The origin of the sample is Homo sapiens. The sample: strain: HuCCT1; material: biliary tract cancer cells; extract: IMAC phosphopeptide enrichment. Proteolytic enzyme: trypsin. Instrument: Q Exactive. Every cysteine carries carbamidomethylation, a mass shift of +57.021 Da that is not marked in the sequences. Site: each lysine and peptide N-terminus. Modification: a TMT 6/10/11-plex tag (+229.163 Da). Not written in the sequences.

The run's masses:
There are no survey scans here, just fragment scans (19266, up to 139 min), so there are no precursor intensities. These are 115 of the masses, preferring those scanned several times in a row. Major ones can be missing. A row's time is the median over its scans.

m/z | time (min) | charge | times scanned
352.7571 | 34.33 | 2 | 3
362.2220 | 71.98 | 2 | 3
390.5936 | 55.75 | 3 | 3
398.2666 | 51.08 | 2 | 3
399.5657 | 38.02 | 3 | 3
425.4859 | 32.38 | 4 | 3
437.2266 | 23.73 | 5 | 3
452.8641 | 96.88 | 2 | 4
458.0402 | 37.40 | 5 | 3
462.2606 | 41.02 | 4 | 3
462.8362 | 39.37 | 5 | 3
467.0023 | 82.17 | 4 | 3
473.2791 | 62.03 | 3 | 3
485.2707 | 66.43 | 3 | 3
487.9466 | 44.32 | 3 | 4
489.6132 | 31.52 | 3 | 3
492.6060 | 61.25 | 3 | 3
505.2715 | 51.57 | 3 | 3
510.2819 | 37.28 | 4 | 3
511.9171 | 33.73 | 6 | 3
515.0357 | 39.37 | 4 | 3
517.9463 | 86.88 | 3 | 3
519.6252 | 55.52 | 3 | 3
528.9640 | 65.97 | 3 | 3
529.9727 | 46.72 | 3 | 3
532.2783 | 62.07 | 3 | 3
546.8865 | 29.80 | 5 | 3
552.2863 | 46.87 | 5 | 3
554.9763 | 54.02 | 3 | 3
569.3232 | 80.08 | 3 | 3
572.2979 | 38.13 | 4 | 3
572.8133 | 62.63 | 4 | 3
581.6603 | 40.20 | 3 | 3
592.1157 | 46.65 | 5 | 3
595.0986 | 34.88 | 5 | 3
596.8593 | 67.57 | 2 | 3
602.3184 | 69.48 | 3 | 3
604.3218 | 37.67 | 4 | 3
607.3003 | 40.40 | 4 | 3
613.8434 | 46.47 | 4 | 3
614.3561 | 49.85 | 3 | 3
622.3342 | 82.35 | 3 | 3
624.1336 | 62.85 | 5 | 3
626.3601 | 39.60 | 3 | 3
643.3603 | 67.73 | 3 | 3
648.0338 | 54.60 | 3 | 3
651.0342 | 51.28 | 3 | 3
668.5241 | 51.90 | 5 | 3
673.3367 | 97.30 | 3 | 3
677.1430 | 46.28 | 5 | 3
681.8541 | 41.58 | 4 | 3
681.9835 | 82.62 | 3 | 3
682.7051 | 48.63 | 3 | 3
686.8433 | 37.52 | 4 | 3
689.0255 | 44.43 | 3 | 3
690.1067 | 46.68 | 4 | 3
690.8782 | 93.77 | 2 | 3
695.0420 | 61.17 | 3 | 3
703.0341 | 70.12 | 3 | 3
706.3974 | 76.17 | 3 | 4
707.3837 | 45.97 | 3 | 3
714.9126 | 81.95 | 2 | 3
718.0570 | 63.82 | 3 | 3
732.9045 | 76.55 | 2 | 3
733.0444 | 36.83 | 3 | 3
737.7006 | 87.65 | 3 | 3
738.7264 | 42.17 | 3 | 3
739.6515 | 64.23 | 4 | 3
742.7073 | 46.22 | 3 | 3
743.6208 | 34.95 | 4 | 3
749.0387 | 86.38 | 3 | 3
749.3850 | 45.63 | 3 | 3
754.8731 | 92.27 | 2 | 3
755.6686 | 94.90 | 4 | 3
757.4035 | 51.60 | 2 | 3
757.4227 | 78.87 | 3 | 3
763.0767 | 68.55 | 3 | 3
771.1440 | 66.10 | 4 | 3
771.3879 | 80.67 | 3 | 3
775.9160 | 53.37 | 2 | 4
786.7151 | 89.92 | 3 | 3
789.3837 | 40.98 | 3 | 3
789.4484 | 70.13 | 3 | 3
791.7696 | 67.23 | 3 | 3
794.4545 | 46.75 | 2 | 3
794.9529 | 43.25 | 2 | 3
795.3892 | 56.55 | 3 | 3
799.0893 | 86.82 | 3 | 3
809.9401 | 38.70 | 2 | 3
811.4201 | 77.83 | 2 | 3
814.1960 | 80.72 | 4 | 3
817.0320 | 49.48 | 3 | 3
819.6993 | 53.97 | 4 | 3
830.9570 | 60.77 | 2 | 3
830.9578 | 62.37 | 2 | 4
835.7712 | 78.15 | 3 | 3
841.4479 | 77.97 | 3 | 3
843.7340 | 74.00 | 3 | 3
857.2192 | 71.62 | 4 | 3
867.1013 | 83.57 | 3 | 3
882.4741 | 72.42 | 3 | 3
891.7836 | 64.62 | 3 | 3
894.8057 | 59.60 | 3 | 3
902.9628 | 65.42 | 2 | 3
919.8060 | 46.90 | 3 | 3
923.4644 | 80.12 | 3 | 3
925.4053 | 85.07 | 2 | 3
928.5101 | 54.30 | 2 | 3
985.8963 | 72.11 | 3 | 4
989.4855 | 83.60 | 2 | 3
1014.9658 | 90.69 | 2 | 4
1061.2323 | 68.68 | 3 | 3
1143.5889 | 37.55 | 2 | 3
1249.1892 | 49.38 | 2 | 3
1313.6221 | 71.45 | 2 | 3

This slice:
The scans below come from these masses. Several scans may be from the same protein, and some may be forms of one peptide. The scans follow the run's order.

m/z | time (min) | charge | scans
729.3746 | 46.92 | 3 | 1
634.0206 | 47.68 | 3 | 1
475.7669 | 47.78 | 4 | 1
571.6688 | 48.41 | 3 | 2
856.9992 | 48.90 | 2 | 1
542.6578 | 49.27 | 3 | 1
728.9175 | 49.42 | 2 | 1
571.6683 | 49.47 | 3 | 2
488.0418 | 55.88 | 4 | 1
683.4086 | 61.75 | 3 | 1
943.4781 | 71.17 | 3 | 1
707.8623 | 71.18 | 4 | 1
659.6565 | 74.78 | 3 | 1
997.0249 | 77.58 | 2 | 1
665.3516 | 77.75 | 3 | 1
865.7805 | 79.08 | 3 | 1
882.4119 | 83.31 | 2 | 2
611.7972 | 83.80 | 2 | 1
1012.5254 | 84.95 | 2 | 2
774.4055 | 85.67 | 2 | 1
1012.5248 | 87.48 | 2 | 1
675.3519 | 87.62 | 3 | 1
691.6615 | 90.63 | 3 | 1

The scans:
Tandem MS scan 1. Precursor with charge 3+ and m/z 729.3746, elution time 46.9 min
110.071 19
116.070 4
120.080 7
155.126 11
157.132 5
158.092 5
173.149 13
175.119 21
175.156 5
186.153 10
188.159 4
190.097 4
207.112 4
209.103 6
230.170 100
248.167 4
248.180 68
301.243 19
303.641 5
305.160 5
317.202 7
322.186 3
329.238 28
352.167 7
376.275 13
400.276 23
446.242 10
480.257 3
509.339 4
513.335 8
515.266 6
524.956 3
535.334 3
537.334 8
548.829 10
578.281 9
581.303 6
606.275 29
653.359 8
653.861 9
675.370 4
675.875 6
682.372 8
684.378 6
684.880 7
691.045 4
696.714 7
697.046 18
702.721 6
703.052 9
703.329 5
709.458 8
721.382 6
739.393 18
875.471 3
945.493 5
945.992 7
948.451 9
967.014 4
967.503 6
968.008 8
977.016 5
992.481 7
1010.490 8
Sequence: VAHSDKPGSTS[Phospho]TASFR (about even); else VAHSDKPGS[Phospho]TSTASFR (less likely); else VAHSDKPGST[Phospho]STASFR (less likely)
The site of the modification is ambiguous.
Protein: Vesicle-associated membrane protein-associated protein A (VAPA, Q9P0L0)
Fragment ions (best match):
175.119 → y1+
322.186 → y2+
480.257 → y4+
581.303 → y5+
329.238 → b1+
400.276 → b2+
537.334 → b3+
739.393 → b5+
548.829 → b6++
158.092 → y1-NH3+
305.160 → y2-NH3+
992.481 → y10-H3PO4+
675.370 → y11-H3PO4++
721.382 → b5-H2O+
301.243 → a1+
509.339 → a3+
696.714 → p-H3PO4+++
110.071 → immonium H
120.080 → immonium F
230.170 → tag ion
675.875 → y11-H3PO4++ isotope

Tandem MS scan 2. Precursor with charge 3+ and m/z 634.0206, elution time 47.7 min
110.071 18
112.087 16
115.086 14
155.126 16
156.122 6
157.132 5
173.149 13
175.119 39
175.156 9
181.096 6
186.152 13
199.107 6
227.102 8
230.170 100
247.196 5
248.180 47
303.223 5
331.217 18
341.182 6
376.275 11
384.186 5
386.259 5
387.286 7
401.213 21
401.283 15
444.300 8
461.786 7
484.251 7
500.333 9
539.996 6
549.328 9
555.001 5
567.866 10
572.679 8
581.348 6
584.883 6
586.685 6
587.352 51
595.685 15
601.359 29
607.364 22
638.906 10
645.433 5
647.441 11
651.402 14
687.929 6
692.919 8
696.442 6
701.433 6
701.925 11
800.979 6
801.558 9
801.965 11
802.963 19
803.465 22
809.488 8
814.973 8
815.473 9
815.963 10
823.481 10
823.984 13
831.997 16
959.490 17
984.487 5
Sequence: TLKPTYRT[Phospho]PER (almost certain)
Protein: BMP-2-inducible protein kinase (BMP2K, Q9NSY1) (or a close relative)
Fragment ions:
175.119 → y1+
401.213 → y3+
331.217 → b1+
444.300 → b2+
801.558 → b3+
401.283 → b3++
500.333 → b5++
384.186 → y3-NH3+
484.251 → y4-H3PO4+
651.402 → b7-NH3++
701.433 → b8-H3PO4++
303.223 → a1+
601.359 → p-H3PO4+++
112.087 → immonium R-NH3
230.170 → tag ion

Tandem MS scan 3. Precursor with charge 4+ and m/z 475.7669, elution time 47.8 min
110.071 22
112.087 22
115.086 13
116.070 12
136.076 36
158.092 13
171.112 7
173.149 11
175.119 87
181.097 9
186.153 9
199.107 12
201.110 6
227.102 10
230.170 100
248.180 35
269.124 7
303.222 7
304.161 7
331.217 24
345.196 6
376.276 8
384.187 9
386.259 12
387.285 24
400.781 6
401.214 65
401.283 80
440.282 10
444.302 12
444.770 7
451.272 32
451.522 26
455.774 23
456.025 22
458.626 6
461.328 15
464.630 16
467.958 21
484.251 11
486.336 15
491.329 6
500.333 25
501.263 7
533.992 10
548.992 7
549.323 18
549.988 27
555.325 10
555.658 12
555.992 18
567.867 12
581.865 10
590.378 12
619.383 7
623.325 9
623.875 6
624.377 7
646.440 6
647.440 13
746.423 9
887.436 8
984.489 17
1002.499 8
The same neutral mass as scan 2, in a different charge state and at about the same time. The peaks in common include scan 2's b1+, b2+, b3++, b5++, y1+ and y3+.
Sequence: TLKPTYRT[Phospho]PER (highly likely)
Protein: BMP-2-inducible protein kinase (BMP2K, Q9NSY1) (or a close relative)
Fragment ions:
175.119 → y1+
304.161 → y2+
401.214 → y3+
201.110 → y3++
331.217 → b1+
444.302 → b2+
401.283 → b3++
500.333 → b5++
581.865 → b6++
440.282 → b7+++
158.092 → y1-NH3+
384.187 → y3-NH3+
484.251 → y4-H3PO4+
501.263 → y8-H3PO4++
491.329 → b5-H2O++
303.222 → a1+
451.272 → p-H3PO4++++
112.087 → immonium R-NH3
136.076 → immonium Y
230.170 → tag ion
451.522 → p-H3PO4++++ isotope

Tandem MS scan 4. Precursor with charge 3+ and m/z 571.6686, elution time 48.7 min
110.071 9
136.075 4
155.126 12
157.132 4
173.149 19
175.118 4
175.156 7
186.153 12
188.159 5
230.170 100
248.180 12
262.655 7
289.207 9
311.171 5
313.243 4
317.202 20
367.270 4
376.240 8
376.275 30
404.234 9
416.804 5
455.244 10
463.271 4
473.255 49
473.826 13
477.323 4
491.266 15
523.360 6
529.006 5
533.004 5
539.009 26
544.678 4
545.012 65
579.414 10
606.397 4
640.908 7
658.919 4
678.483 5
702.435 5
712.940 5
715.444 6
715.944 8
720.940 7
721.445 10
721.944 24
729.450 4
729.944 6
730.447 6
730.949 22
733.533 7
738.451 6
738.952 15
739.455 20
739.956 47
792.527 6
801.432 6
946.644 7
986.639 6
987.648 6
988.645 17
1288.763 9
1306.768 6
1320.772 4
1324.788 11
Sequence: SSS[Phospho]PVNVKK (almost certain)
Protein: Heterogeneous nuclear ribonucleoprotein U (HNRNPU, Q00839)
Fragment ions:
376.275 → y1+
733.533 → y2+
367.270 → y2++
416.804 → y3++
946.644 → y4+
473.826 → y4++
523.360 → y5++
317.202 → b1+
404.234 → b2+
606.397 → y7-H3PO4++
473.255 → b3-H3PO4+
289.207 → a1+
376.240 → a2+
539.009 → p-H3PO4+++
311.171 → internal PVN
230.170 → tag ion

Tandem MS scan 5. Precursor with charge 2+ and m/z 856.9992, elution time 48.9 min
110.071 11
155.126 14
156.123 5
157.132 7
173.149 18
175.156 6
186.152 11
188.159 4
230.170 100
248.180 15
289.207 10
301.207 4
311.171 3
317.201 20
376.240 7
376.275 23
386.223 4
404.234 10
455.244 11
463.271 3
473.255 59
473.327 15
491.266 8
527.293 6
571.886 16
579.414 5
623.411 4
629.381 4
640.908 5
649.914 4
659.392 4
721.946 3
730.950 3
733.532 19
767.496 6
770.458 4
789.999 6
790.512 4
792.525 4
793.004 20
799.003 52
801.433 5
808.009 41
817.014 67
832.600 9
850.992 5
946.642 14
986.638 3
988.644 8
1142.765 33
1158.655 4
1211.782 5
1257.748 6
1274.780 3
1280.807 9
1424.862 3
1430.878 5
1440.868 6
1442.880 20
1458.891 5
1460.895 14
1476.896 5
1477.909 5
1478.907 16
The same neutral mass as scan 4, at another charge and at about the same time. Shared peaks include scan 4's b1+, b2+, y1+, y2+ and y4+.
Sequence: SSS[Phospho]PVNVKK (almost certain)
Protein: Heterogeneous nuclear ribonucleoprotein U (HNRNPU, Q00839)
Fragment ions:
376.275 → y1+
733.532 → y2+
832.600 → y3+
946.642 → y4+
1142.765 → y6+
571.886 → y6++
317.201 → b1+
404.234 → b2+
1211.782 → y7-H3PO4+
649.914 → y8-H3PO4++
386.223 → b2-H2O+
473.255 → b3-H3PO4+
289.207 → a1+
376.240 → a2+
808.009 → p-H3PO4++
311.171 → internal PVN
767.496 → internal PVNVK
230.170 → tag ion

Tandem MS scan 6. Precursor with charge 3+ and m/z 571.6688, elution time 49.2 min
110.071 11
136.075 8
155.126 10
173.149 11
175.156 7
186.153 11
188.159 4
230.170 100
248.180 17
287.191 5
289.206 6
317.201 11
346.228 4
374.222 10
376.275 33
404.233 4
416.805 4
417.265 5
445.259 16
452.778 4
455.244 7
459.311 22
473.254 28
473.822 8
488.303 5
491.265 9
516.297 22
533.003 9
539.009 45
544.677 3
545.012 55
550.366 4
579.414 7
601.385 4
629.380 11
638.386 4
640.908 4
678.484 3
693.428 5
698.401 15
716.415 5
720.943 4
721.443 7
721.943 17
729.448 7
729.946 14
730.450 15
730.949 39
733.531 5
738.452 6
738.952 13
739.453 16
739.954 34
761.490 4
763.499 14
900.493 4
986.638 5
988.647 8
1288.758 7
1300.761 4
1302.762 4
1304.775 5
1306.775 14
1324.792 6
Same precursor as scan 4. Recurring here: scan 4's b1+, b2+, y1+, y2+, y3++ and y4++.
Sequence: SSS[Phospho]PVNVKK (almost certain)
Protein: Heterogeneous nuclear ribonucleoprotein U (HNRNPU, Q00839)
Fragment ions:
376.275 → y1+
733.531 → y2+
416.805 → y3++
473.822 → y4++
317.201 → b1+
404.233 → b2+
473.254 → b3-H3PO4+
289.206 → a1+
539.009 → p-H3PO4+++
230.170 → tag ion

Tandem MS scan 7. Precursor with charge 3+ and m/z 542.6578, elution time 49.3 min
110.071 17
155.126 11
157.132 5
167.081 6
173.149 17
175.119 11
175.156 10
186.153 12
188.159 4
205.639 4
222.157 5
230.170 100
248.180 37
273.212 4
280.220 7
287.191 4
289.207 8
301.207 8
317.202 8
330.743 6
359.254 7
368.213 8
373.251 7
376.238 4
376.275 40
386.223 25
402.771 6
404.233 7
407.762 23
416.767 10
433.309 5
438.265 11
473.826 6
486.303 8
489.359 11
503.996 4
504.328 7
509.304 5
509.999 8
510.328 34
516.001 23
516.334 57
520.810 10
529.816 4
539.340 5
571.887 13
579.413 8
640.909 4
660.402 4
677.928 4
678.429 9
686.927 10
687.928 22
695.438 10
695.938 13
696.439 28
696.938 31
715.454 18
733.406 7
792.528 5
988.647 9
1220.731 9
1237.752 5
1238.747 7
Against scan 5, the neutral mass is about 87.03 Da lighter. Recurring here: that scan's b1+, y1+ and y6++.
Sequence: SS[Phospho]PVNVKK (more likely than not)
Protein: Heterogeneous nuclear ribonucleoprotein U (HNRNPU, Q00839), if the peptide is right
Fragment ions:
376.275 → y1+
473.826 → y4++
571.887 → y6++
317.202 → b1+
359.254 → y1-NH3+
386.223 → b2-H3PO4+
289.207 → a1+
509.999 → p-H3PO4+++
230.170 → tag ion

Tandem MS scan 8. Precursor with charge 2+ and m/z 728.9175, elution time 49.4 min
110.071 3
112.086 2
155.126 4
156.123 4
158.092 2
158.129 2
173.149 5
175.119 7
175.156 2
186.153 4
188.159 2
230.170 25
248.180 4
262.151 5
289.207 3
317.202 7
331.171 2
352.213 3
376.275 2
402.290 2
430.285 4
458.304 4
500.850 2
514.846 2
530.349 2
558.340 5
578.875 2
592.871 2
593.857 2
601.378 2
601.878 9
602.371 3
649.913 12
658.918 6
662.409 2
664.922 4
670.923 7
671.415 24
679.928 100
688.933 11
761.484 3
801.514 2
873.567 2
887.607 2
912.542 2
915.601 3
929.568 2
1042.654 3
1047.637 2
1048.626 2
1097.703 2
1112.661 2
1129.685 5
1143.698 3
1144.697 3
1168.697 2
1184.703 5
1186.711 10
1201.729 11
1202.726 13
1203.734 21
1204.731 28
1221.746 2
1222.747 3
Sequence: SLQKLS[Phospho]SR (almost certain)
Protein: BMP-2-inducible protein kinase (BMP2K, Q9NSY1) (or a close relative)
Fragment ions:
175.119 → y1+
262.151 → y2+
317.202 → b1+
430.285 → b2+
558.340 → b3+
915.601 → b4+
458.304 → b4++
514.846 → b5++
158.092 → y1-NH3+
331.171 → y3-H3PO4+
801.514 → y5-H3PO4+
929.568 → y6-H3PO4+
1042.654 → y7-H3PO4+
1097.703 → b6-H3PO4+
592.871 → b7-H3PO4++
289.207 → a1+
402.290 → a2+
530.349 → a3+
887.607 → a4+
679.928 → p-H3PO4++
112.086 → immonium R-NH3
230.170 → tag ion

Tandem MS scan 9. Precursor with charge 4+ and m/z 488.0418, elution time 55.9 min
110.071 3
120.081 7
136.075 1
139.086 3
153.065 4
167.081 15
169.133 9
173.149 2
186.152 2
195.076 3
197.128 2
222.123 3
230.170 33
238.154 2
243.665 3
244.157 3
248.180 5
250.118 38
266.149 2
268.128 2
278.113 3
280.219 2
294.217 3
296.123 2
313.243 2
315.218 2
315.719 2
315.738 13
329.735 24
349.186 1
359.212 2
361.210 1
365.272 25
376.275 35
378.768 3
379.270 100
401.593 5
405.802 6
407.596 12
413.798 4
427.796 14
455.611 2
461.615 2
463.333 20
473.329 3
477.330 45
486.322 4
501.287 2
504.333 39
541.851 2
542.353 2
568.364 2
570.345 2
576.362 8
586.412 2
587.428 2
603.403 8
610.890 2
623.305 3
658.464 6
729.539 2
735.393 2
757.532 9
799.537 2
Sequence: KAVPVES[Phospho]PVQK (almost certain)
Protein: Adenosine 3'-phospho 5'-phosphosulfate transporter 1 (SLC35B2, Q8TB61)
Fragment ions:
376.275 → y1+
504.333 → y2+
603.403 → y3+
587.428 → b1+
294.217 → b1++
658.464 → b2+
329.735 → b2++
757.532 → b3+
379.270 → b3++
427.796 → b4++
477.330 → b5++
541.851 → b6++
486.322 → y2-H2O+
244.157 → y2-NH3++
576.362 → b7-H3PO4++
729.539 → a3+
169.133 → internal VP-CO
197.128 → internal VP
230.170 → tag ion
542.353 → b6++ isotope

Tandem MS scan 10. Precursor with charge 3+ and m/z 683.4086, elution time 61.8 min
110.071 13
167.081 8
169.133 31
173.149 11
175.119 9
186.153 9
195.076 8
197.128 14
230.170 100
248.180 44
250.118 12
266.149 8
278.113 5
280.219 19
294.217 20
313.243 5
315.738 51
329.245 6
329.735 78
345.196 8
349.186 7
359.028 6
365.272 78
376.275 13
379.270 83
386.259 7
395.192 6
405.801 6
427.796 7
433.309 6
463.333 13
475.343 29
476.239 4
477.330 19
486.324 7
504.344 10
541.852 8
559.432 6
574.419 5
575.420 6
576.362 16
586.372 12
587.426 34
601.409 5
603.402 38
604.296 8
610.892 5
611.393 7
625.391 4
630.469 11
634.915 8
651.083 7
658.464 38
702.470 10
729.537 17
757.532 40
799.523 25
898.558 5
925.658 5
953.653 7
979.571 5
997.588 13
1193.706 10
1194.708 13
Relative to scan 9, the neutral mass is about 99.07 Da heavier. Recurring here: that scan's b1++, b2+, b2++, b3+, b3++, b4++, b5++ and b6++. Shifted by that mass: scan 9's y1+ to 475.343 (y2+ here), y2+ to 603.402 (y3+ here), y3+ to 702.470 (y4+ here).
Sequence: KAVPVES[Phospho]PVQKV (almost certain)
Protein: Adenosine 3'-phospho 5'-phosphosulfate transporter 1 (SLC35B2, Q8TB61)
Fragment ions:
475.343 → y2+
603.402 → y3+
702.470 → y4+
799.523 → y5+
587.426 → b1+
294.217 → b1++
658.464 → b2+
329.735 → b2++
757.532 → b3+
379.270 → b3++
427.796 → b4++
953.653 → b5+
477.330 → b5++
541.852 → b6++
586.372 → y3-NH3+
997.588 → y7-H3PO4+
1193.706 → y9-H3PO4+
576.362 → b7-H3PO4++
559.432 → a1+
630.469 → a2+
729.537 → a3+
925.658 → a5+
169.133 → internal VP-CO
197.128 → internal VP
486.324 → internal QK
230.170 → tag ion
1194.708 → y9-H3PO4+ isotope

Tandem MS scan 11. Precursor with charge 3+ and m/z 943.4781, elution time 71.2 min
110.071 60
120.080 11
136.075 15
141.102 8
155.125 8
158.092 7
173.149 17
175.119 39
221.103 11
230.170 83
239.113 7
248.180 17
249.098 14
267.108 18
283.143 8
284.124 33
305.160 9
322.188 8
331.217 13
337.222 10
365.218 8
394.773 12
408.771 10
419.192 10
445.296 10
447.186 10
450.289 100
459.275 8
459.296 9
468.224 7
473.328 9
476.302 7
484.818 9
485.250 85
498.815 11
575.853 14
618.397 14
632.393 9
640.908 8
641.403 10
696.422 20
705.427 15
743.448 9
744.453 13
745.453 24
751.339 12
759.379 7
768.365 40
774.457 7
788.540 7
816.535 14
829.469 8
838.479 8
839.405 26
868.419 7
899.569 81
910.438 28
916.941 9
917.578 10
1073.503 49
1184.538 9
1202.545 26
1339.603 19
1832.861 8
Sequence: TQKT[Phospho]PPGLQHEYAAPADYFR (almost certain)
Protein: Nucleoporin p58/p45 (NUP58, Q9BVL2)
Fragment ions:
175.119 → y1+
322.188 → y2+
485.250 → y3+
768.365 → y6+
839.405 → y7+
910.438 → y8+
1073.503 → y9+
1202.545 → y10+
1339.603 → y11+
331.217 → b1+
459.275 → b2+
816.535 → b3+
408.771 → b3++
158.092 → y1-NH3+
305.160 → y2-NH3+
468.224 → y3-NH3+
751.339 → y6-NH3+
1184.538 → y10-H2O+
899.569 → b4-H3PO4+
450.289 → b4-H3PO4++
498.815 → b5-H3PO4++
575.853 → b7-H3PO4++
632.393 → b8-H3PO4++
696.422 → b9-H3PO4++
829.469 → b11-H3PO4++
788.540 → a3+
239.113 → internal HE-CO
249.098 → internal HE-H2O
267.108 → internal HE
284.124 → internal PAD
365.218 → internal PPGL
447.186 → internal PADY
110.071 → immonium H
120.080 → immonium F
136.075 → immonium Y
230.170 → tag ion

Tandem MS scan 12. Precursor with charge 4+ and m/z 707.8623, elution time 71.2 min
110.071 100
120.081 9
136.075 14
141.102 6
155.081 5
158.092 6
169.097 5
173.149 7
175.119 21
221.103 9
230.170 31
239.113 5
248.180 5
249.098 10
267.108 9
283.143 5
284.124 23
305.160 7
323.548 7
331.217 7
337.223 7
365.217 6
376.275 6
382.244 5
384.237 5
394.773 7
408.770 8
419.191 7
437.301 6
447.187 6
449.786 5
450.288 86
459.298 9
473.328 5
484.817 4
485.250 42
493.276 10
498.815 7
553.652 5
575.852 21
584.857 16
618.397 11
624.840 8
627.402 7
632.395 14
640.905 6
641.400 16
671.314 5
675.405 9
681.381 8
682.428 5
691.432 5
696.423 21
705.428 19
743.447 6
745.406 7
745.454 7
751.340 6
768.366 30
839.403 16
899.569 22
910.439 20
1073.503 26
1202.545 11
The same neutral mass as scan 11, in a different charge state and at about the same time. The peaks in common include scan 11's b3++, y1+, y3+, y6+, y7+, y8+, y9+ and y10+.
Sequence: TQKT[Phospho]PPGLQHEYAAPADYFR (almost certain)
Protein: Nucleoporin p58/p45 (NUP58, Q9BVL2)
Fragment ions:
175.119 → y1+
485.250 → y3+
671.314 → y5+
768.366 → y6+
839.403 → y7+
910.439 → y8+
1073.503 → y9+
1202.545 → y10+
331.217 → b1+
408.770 → b3++
624.840 → b7++
681.381 → b8++
745.406 → b9++
158.092 → y1-NH3+
305.160 → y2-NH3+
751.340 → y6-NH3+
899.569 → b4-H3PO4+
450.288 → b4-H3PO4++
498.815 → b5-H3PO4++
575.852 → b7-H3PO4++
632.395 → b8-H3PO4++
696.423 → b9-H3PO4++
141.102 → internal AP-CO
155.081 → internal PG
169.097 → internal AP
239.113 → internal HE-CO
249.098 → internal HE-H2O
267.108 → internal HE
284.124 → internal PAD
365.217 → internal PPGL
447.187 → internal PADY
493.276 → internal PPGLQ
110.071 → immonium H
120.081 → immonium F
136.075 → immonium Y
230.170 → tag ion

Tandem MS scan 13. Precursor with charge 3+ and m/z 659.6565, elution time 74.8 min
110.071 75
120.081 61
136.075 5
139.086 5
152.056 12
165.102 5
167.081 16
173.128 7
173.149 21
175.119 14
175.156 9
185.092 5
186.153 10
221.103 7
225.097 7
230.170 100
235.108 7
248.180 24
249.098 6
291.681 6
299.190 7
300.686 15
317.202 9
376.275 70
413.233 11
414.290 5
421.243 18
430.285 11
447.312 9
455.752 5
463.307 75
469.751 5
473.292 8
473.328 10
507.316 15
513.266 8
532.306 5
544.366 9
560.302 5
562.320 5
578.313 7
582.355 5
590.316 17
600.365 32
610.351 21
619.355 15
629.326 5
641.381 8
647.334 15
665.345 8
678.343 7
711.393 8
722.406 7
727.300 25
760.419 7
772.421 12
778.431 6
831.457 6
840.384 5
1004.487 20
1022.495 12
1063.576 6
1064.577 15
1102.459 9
Sequence: S[Phospho]NFSLEDFQHSK (more likely than not); else SNFS[Phospho]LEDFQHSK (less likely)
The site of the modification is ambiguous.
Protein: 3-keto-steroid reductase/17-beta-hydroxysteroid dehydrogenase 7 (HSD17B7, P56937)
Fragment ions (best match):
376.275 → y1+
463.307 → y2+
600.365 → y3+
300.686 → y3++
1102.459 → b7+
582.355 → y3-H2O+
291.681 → y3-H2O++
711.393 → y4-NH3+
413.233 → b2-H3PO4+
560.302 → b3-H3PO4+
647.334 → b4-H3PO4+
727.300 → b4-H2O+
760.419 → b5-H3PO4+
840.384 → b5-H2O+
1004.487 → b7-H3PO4+
225.097 → internal HS
235.108 → internal FS
110.071 → immonium H
120.081 → immonium F
230.170 → tag ion

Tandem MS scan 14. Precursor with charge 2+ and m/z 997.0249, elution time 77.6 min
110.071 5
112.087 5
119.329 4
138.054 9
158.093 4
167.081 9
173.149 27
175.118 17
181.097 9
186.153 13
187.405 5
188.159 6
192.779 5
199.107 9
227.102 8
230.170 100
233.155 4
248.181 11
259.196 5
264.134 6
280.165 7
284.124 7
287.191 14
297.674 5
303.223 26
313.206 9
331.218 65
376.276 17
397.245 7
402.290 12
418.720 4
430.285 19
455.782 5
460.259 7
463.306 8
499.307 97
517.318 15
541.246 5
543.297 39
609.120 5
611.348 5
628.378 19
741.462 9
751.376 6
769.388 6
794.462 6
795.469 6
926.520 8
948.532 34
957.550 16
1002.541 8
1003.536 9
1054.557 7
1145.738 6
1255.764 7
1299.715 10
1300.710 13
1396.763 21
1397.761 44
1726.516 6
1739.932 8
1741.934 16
Sequence: TVS[Phospho]PPTVCTIPTVVGR (highly likely)
Protein: Poly(A) polymerase gamma (PAPOLG, Q9BWT3)
Fragment ions:
175.118 → y1+
628.378 → y6+
741.462 → y7+
1002.541 → y9+
1299.715 → y12+
1396.763 → y13+
331.218 → b1+
430.285 → b2+
158.093 → y1-NH3+
611.348 → y6-NH3+
499.307 → b3-H3PO4+
794.462 → b6-H3PO4+
303.223 → a1+
402.290 → a2+
397.245 → internal PTVV
112.087 → immonium R-NH3
230.170 → tag ion
1003.536 → y9+ isotope
1300.710 → y12+ isotope

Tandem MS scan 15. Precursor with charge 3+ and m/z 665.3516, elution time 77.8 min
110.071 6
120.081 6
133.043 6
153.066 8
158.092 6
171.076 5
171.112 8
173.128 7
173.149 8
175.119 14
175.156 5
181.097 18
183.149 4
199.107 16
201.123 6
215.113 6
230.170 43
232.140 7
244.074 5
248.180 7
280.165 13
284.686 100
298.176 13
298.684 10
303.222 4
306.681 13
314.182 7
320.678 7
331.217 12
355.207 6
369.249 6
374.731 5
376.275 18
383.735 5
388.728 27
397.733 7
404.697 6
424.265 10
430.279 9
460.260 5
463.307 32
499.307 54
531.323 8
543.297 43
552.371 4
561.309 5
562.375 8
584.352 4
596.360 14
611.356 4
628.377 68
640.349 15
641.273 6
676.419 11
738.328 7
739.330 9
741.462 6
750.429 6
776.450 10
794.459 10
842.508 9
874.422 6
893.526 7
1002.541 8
Sequence: TVS[Phospho]PPTVCTIPTVVGR picked at isotope +1 (almost certain)
Protein: Poly(A) polymerase gamma (PAPOLG, Q9BWT3)
Fragment ions:
175.119 → y1+
232.140 → y2+
531.323 → y5+
628.377 → y6+
741.462 → y7+
842.508 → y8+
1002.541 → y9+
331.217 → b1+
158.092 → y1-NH3+
215.113 → y2-NH3+
314.182 → y3-NH3+
611.356 → y6-NH3+
499.307 → b3-H3PO4+
596.360 → b4-H3PO4+
794.459 → b6-H3PO4+
874.422 → b6-H2O+
893.526 → b7-H3PO4+
303.222 → a1+
280.165 → internal PTV-H2O
298.176 → internal PTV
133.043 → immonium C(cam)
230.170 → tag ion

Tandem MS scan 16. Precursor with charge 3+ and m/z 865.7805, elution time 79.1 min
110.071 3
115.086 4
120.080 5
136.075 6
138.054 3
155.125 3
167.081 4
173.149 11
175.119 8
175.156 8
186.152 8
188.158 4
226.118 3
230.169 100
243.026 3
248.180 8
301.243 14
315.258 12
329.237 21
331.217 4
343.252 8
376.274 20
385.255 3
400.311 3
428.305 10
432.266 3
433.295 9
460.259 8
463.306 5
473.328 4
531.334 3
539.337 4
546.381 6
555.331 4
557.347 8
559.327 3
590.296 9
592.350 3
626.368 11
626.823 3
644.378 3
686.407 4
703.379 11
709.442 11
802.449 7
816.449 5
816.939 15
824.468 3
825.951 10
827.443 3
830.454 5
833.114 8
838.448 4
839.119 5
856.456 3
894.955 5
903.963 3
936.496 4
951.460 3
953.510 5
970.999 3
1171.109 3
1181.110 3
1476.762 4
Sequence: VVES[Phospho]PDFSKDEDYLGK (highly likely); else VVESPDFS[Phospho]KDEDYLGK (less likely)
The site of the modification is ambiguous.
Protein: SEC23-interacting protein (SEC23IP, Q9Y6Y8)
Fragment ions (best match):
376.274 → y1+
433.295 → y2+
546.381 → y3+
709.442 → y4+
824.468 → y5+
953.510 → y6+
830.454 → y10++
936.496 → y12++
329.237 → b1+
428.305 → b2+
557.347 → b3+
970.999 → y13-H3PO4++
539.337 → b3-H2O+
626.368 → b4-H3PO4+
838.448 → b6-H3PO4+
894.955 → b12-H3PO4++
301.243 → a1+
400.311 → a2+
833.114 → p-H3PO4+++
120.080 → immonium F
136.075 → immonium Y
230.169 → tag ion

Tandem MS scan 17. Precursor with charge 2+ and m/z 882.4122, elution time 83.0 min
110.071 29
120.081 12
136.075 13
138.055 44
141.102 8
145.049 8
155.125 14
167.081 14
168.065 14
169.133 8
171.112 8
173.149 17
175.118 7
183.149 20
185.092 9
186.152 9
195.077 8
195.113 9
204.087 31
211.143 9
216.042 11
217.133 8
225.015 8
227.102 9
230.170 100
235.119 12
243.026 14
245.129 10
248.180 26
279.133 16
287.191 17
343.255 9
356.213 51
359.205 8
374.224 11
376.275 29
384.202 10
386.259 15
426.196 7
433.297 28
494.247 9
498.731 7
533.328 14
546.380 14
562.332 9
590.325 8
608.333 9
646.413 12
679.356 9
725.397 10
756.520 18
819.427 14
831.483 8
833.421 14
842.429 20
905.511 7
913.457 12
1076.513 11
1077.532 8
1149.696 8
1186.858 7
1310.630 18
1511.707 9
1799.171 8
Sequence: GS[Phospho]PHYFSPFRPY (almost certain)
Protein: Serine/arginine-rich splicing factor 9 (SRSF9, Q13242)
Fragment ions:
279.133 → y2+
679.356 → y5+
913.457 → y7+
1076.513 → y8+
1310.630 → y10+
287.191 → b1+
356.213 → b2-H3PO4+
590.325 → b4-H3PO4+
494.247 → b7-H3PO4++
426.196 → a2+
833.421 → p-H3PO4++
110.071 → immonium H
120.081 → immonium F
136.075 → immonium Y
230.170 → tag ion

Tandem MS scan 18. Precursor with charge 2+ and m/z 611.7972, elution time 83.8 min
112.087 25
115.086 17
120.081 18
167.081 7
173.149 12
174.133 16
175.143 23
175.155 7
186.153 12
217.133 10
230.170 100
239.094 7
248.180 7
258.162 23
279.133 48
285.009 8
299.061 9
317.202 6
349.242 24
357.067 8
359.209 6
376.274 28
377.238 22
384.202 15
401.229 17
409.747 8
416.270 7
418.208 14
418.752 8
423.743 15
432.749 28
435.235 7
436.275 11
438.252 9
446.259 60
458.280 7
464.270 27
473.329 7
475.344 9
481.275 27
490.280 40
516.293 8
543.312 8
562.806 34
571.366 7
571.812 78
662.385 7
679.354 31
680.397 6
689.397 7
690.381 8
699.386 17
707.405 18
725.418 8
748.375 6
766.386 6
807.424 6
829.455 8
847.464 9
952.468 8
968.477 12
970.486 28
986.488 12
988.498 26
Sequence: FS[Phospho]PFRPY (almost certain)
Protein: Serine/arginine-rich splicing factor 9 (SRSF9, Q13242)
Fragment ions:
279.133 → y2+
435.235 → y3+
679.354 → y5+
377.238 → b1+
418.208 → y3-NH3+
748.375 → y6-H3PO4+
446.259 → b2-H3PO4+
543.312 → b3-H3PO4+
690.381 → b4-H3PO4+
423.743 → b5-H3PO4++
349.242 → a1+
562.806 → p-H3PO4++
401.229 → internal PFR
112.087 → immonium R-NH3
120.081 → immonium F
230.170 → tag ion

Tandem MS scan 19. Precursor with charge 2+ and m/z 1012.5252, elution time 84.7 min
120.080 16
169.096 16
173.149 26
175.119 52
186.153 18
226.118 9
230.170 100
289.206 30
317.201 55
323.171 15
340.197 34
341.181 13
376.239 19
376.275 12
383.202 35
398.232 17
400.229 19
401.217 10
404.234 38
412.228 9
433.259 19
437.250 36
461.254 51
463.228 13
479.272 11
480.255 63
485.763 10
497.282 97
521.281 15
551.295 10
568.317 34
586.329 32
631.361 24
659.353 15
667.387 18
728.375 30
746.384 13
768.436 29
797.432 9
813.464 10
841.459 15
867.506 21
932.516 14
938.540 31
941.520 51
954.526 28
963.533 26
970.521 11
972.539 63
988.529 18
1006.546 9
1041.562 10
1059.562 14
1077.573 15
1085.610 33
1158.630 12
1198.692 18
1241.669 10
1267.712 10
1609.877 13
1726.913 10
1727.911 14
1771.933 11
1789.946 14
Sequence: SSGPTS[Phospho]LFAVTVAPPGAR (almost certain)
Protein: Heterogeneous nuclear ribonucleoprotein U (HNRNPU, Q00839)
Fragment ions:
175.119 → y1+
400.229 → y4+
497.282 → y5+
568.317 → y6+
667.387 → y7+
768.436 → y8+
867.506 → y9+
938.540 → y10+
1085.610 → y11+
1198.692 → y12+
317.201 → b1+
404.234 → b2+
461.254 → b3+
659.353 → b5+
383.202 → y4-NH3+
480.255 → y5-NH3+
551.295 → y6-NH3+
1267.712 → y13-H3PO4+
1609.877 → y17-H3PO4+
728.375 → b6-H3PO4+
841.459 → b7-H3PO4+
988.529 → b8-H3PO4+
1059.562 → b9-H3PO4+
1158.630 → b10-H3PO4+
289.206 → a1+
376.239 → a2+
433.259 → a3+
631.361 → a5+
963.533 → p-H3PO4++
169.096 → internal AP
226.118 → internal PGA
323.171 → internal APPG
120.080 → immonium F
230.170 → tag ion

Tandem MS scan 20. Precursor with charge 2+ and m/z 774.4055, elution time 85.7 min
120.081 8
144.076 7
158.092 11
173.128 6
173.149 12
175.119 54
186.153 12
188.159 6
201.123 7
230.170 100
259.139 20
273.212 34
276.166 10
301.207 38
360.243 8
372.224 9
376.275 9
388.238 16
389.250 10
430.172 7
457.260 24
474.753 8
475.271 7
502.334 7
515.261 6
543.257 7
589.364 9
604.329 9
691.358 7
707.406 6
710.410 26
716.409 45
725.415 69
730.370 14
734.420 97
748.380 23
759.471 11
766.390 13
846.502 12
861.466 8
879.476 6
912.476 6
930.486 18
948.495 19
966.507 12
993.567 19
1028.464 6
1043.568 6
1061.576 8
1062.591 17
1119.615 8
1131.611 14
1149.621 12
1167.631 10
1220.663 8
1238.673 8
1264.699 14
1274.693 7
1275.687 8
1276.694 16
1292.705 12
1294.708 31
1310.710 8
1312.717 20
Sequence: ASS[Phospho]FSGISILTR (highly likely)
Protein: R3H domain-containing protein 2 (R3HDM2, Q9Y2K5)
Fragment ions:
175.119 → y1+
276.166 → y2+
389.250 → y3+
502.334 → y4+
589.364 → y5+
759.471 → y7+
846.502 → y8+
993.567 → y9+
301.207 → b1+
388.238 → b2+
158.092 → y1-NH3+
259.139 → y2-NH3+
372.224 → y3-NH3+
1062.591 → y10-H3PO4+
1149.621 → y11-H3PO4+
457.260 → b3-H3PO4+
604.329 → b4-H3PO4+
691.358 → b5-H3PO4+
748.380 → b6-H3PO4+
861.466 → b7-H3PO4+
948.495 → b8-H3PO4+
1028.464 → b8-H2O+
1061.576 → b9-H3PO4+
273.212 → a1+
360.243 → a2+
725.415 → p-H3PO4++
173.128 → internal IS-CO
201.123 → internal IS
120.081 → immonium F
230.170 → tag ion

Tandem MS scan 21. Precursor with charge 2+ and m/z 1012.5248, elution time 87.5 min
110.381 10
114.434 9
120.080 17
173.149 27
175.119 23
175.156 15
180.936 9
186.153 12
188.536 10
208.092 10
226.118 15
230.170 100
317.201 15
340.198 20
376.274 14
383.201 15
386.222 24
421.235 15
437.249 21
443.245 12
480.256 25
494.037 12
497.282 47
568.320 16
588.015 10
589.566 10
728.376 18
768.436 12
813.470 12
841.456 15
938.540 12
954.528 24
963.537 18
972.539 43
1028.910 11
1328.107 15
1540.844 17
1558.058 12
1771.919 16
Same precursor as scan 19, but 3 min later. A modification may sit on another residue here, which would move the fragments between the two sites. Recurring here: that scan's b1+, y1+, y5+, y6+, y8+ and y10+.
Sequence: SS[Phospho]GPTSLFAVTVAPPGAR (highly likely)
Protein: Heterogeneous nuclear ribonucleoprotein U (HNRNPU, Q00839)
Fragment ions:
175.119 → y1+
497.282 → y5+
568.320 → y6+
768.436 → y8+
938.540 → y10+
1540.844 → y16+
317.201 → b1+
383.201 → y4-NH3+
480.256 → y5-NH3+
386.222 → b2-H3PO4+
443.245 → b3-H3PO4+
728.376 → b6-H3PO4+
841.456 → b7-H3PO4+
963.537 → p-H3PO4++
226.118 → internal PGA
120.080 → immonium F
230.170 → tag ion

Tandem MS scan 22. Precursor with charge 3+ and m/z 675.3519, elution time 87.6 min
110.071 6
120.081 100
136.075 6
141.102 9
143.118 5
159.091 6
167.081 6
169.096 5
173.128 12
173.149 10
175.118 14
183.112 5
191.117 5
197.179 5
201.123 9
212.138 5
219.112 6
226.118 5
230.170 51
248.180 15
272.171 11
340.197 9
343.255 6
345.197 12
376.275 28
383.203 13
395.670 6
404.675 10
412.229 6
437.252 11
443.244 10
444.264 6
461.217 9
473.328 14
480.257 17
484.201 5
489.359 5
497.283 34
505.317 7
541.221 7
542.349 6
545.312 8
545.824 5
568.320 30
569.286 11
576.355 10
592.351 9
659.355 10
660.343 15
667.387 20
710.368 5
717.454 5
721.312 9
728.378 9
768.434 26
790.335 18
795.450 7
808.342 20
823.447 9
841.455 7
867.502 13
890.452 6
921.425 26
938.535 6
Sequence: S[Phospho]SGPTSLFAVTVAPPGAR (about even); else SS[Phospho]GPTSLFAVTVAPPGAR (about even)
The site of the modification is ambiguous.
Protein: Heterogeneous nuclear ribonucleoprotein U (HNRNPU, Q00839)
Fragment ions (best match):
175.118 → y1+
497.283 → y5+
568.320 → y6+
667.387 → y7+
768.434 → y8+
867.502 → y9+
938.535 → y10+
484.201 → b2+
541.221 → b3+
383.203 → y4-NH3+
480.257 → y5-NH3+
443.244 → b3-H3PO4+
721.312 → b5-H2O+
728.378 → b6-H3PO4+
808.342 → b6-H2O+
841.455 → b7-H3PO4+
921.425 → b7-H2O+
141.102 → internal AP-CO
169.096 → internal AP
173.128 → internal SL-CO
183.112 → internal SL-H2O
191.117 → internal FA-CO
201.123 → internal SL
219.112 → internal FA
226.118 → internal PGA
120.081 → immonium F
230.170 → tag ion

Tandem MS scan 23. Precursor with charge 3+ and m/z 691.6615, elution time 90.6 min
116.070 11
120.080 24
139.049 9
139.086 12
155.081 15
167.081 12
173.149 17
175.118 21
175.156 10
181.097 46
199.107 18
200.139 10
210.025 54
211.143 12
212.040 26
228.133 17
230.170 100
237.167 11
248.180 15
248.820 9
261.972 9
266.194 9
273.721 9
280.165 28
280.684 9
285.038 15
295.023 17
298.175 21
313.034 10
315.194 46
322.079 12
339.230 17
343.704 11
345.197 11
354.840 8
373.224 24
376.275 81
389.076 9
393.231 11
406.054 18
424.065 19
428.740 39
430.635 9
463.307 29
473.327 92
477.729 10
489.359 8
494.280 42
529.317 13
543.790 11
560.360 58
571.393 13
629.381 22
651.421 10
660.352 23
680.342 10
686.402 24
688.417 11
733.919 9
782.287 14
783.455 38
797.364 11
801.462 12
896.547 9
Sequence: unassigned

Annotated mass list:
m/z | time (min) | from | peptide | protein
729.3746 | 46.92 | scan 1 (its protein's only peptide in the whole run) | VAHSDKPGSTS[Phospho]TASFR (site uncertain) | VAPA (rests on one peptide)
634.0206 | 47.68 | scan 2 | TLKPTYRT[Phospho]PER | BMP2K (or a close relative)
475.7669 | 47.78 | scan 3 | TLKPTYRT[Phospho]PER | BMP2K (or a close relative)
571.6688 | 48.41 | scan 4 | SSS[Phospho]PVNVKK | HNRNPU
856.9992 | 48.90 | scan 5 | SSS[Phospho]PVNVKK | HNRNPU
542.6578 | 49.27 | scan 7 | SS[Phospho]PVNVKK (uncertain) | HNRNPU, if the peptide is right
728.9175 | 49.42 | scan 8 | SLQKLS[Phospho]SR | BMP2K (or a close relative)
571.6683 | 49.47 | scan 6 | SSS[Phospho]PVNVKK | HNRNPU
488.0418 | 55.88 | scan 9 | KAVPVES[Phospho]PVQK | SLC35B2
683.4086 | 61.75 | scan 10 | KAVPVES[Phospho]PVQKV | SLC35B2
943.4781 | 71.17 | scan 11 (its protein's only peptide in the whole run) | TQKT[Phospho]PPGLQHEYAAPADYFR | NUP58 (rests on one peptide)
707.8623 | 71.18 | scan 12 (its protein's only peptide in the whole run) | TQKT[Phospho]PPGLQHEYAAPADYFR | NUP58 (rests on one peptide)
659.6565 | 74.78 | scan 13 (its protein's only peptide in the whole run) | S[Phospho]NFSLEDFQHSK (site uncertain) | HSD17B7 (rests on one peptide)
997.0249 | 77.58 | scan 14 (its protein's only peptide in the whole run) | TVS[Phospho]PPTVCTIPTVVGR | PAPOLG (rests on one peptide)
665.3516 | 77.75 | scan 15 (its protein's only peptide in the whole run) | TVS[Phospho]PPTVCTIPTVVGR picked at isotope +1 | PAPOLG (rests on one peptide)
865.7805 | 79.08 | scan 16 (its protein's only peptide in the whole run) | VVES[Phospho]PDFSKDEDYLGK (site uncertain) | SEC23IP (rests on one peptide)
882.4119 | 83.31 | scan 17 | GS[Phospho]PHYFSPFRPY | SRSF9
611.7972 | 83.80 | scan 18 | FS[Phospho]PFRPY | SRSF9
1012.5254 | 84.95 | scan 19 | SSGPTS[Phospho]LFAVTVAPPGAR | HNRNPU
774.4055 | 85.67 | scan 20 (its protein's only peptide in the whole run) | ASS[Phospho]FSGISILTR | R3HDM2 (rests on one peptide)
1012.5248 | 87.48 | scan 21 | SS[Phospho]GPTSLFAVTVAPPGAR | HNRNPU
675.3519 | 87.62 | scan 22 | S[Phospho]SGPTSLFAVTVAPPGAR (site uncertain) | HNRNPU
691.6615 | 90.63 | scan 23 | not assigned | -

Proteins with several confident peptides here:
- Scans 2, 3 and 8: 2 peptides of BMP-2-inducible protein kinase (BMP2K, Q9NSY1). These scans cover residues 974-981 and 1007-1017 of its 1161 residues. Each could also come from a close relative.
- Scans 4, 5, 6, 19, 21 and 22: 2 peptides of Heterogeneous nuclear ribonucleoprotein U (HNRNPU, Q00839). These scans cover residues 2-10 and 187-204 of its 825 residues. Scan 7 may belong here too.
- Scans 9 and 10: 2 peptides of Adenosine 3'-phospho 5'-phosphosulfate transporter 1 (SLC35B2, Q8TB61). These scans cover residues 421-432 of its 432 residues.
- Scans 17 and 18: 2 peptides of Serine/arginine-rich splicing factor 9 (SRSF9, Q13242). These scans cover residues 210-221 of its 221 residues.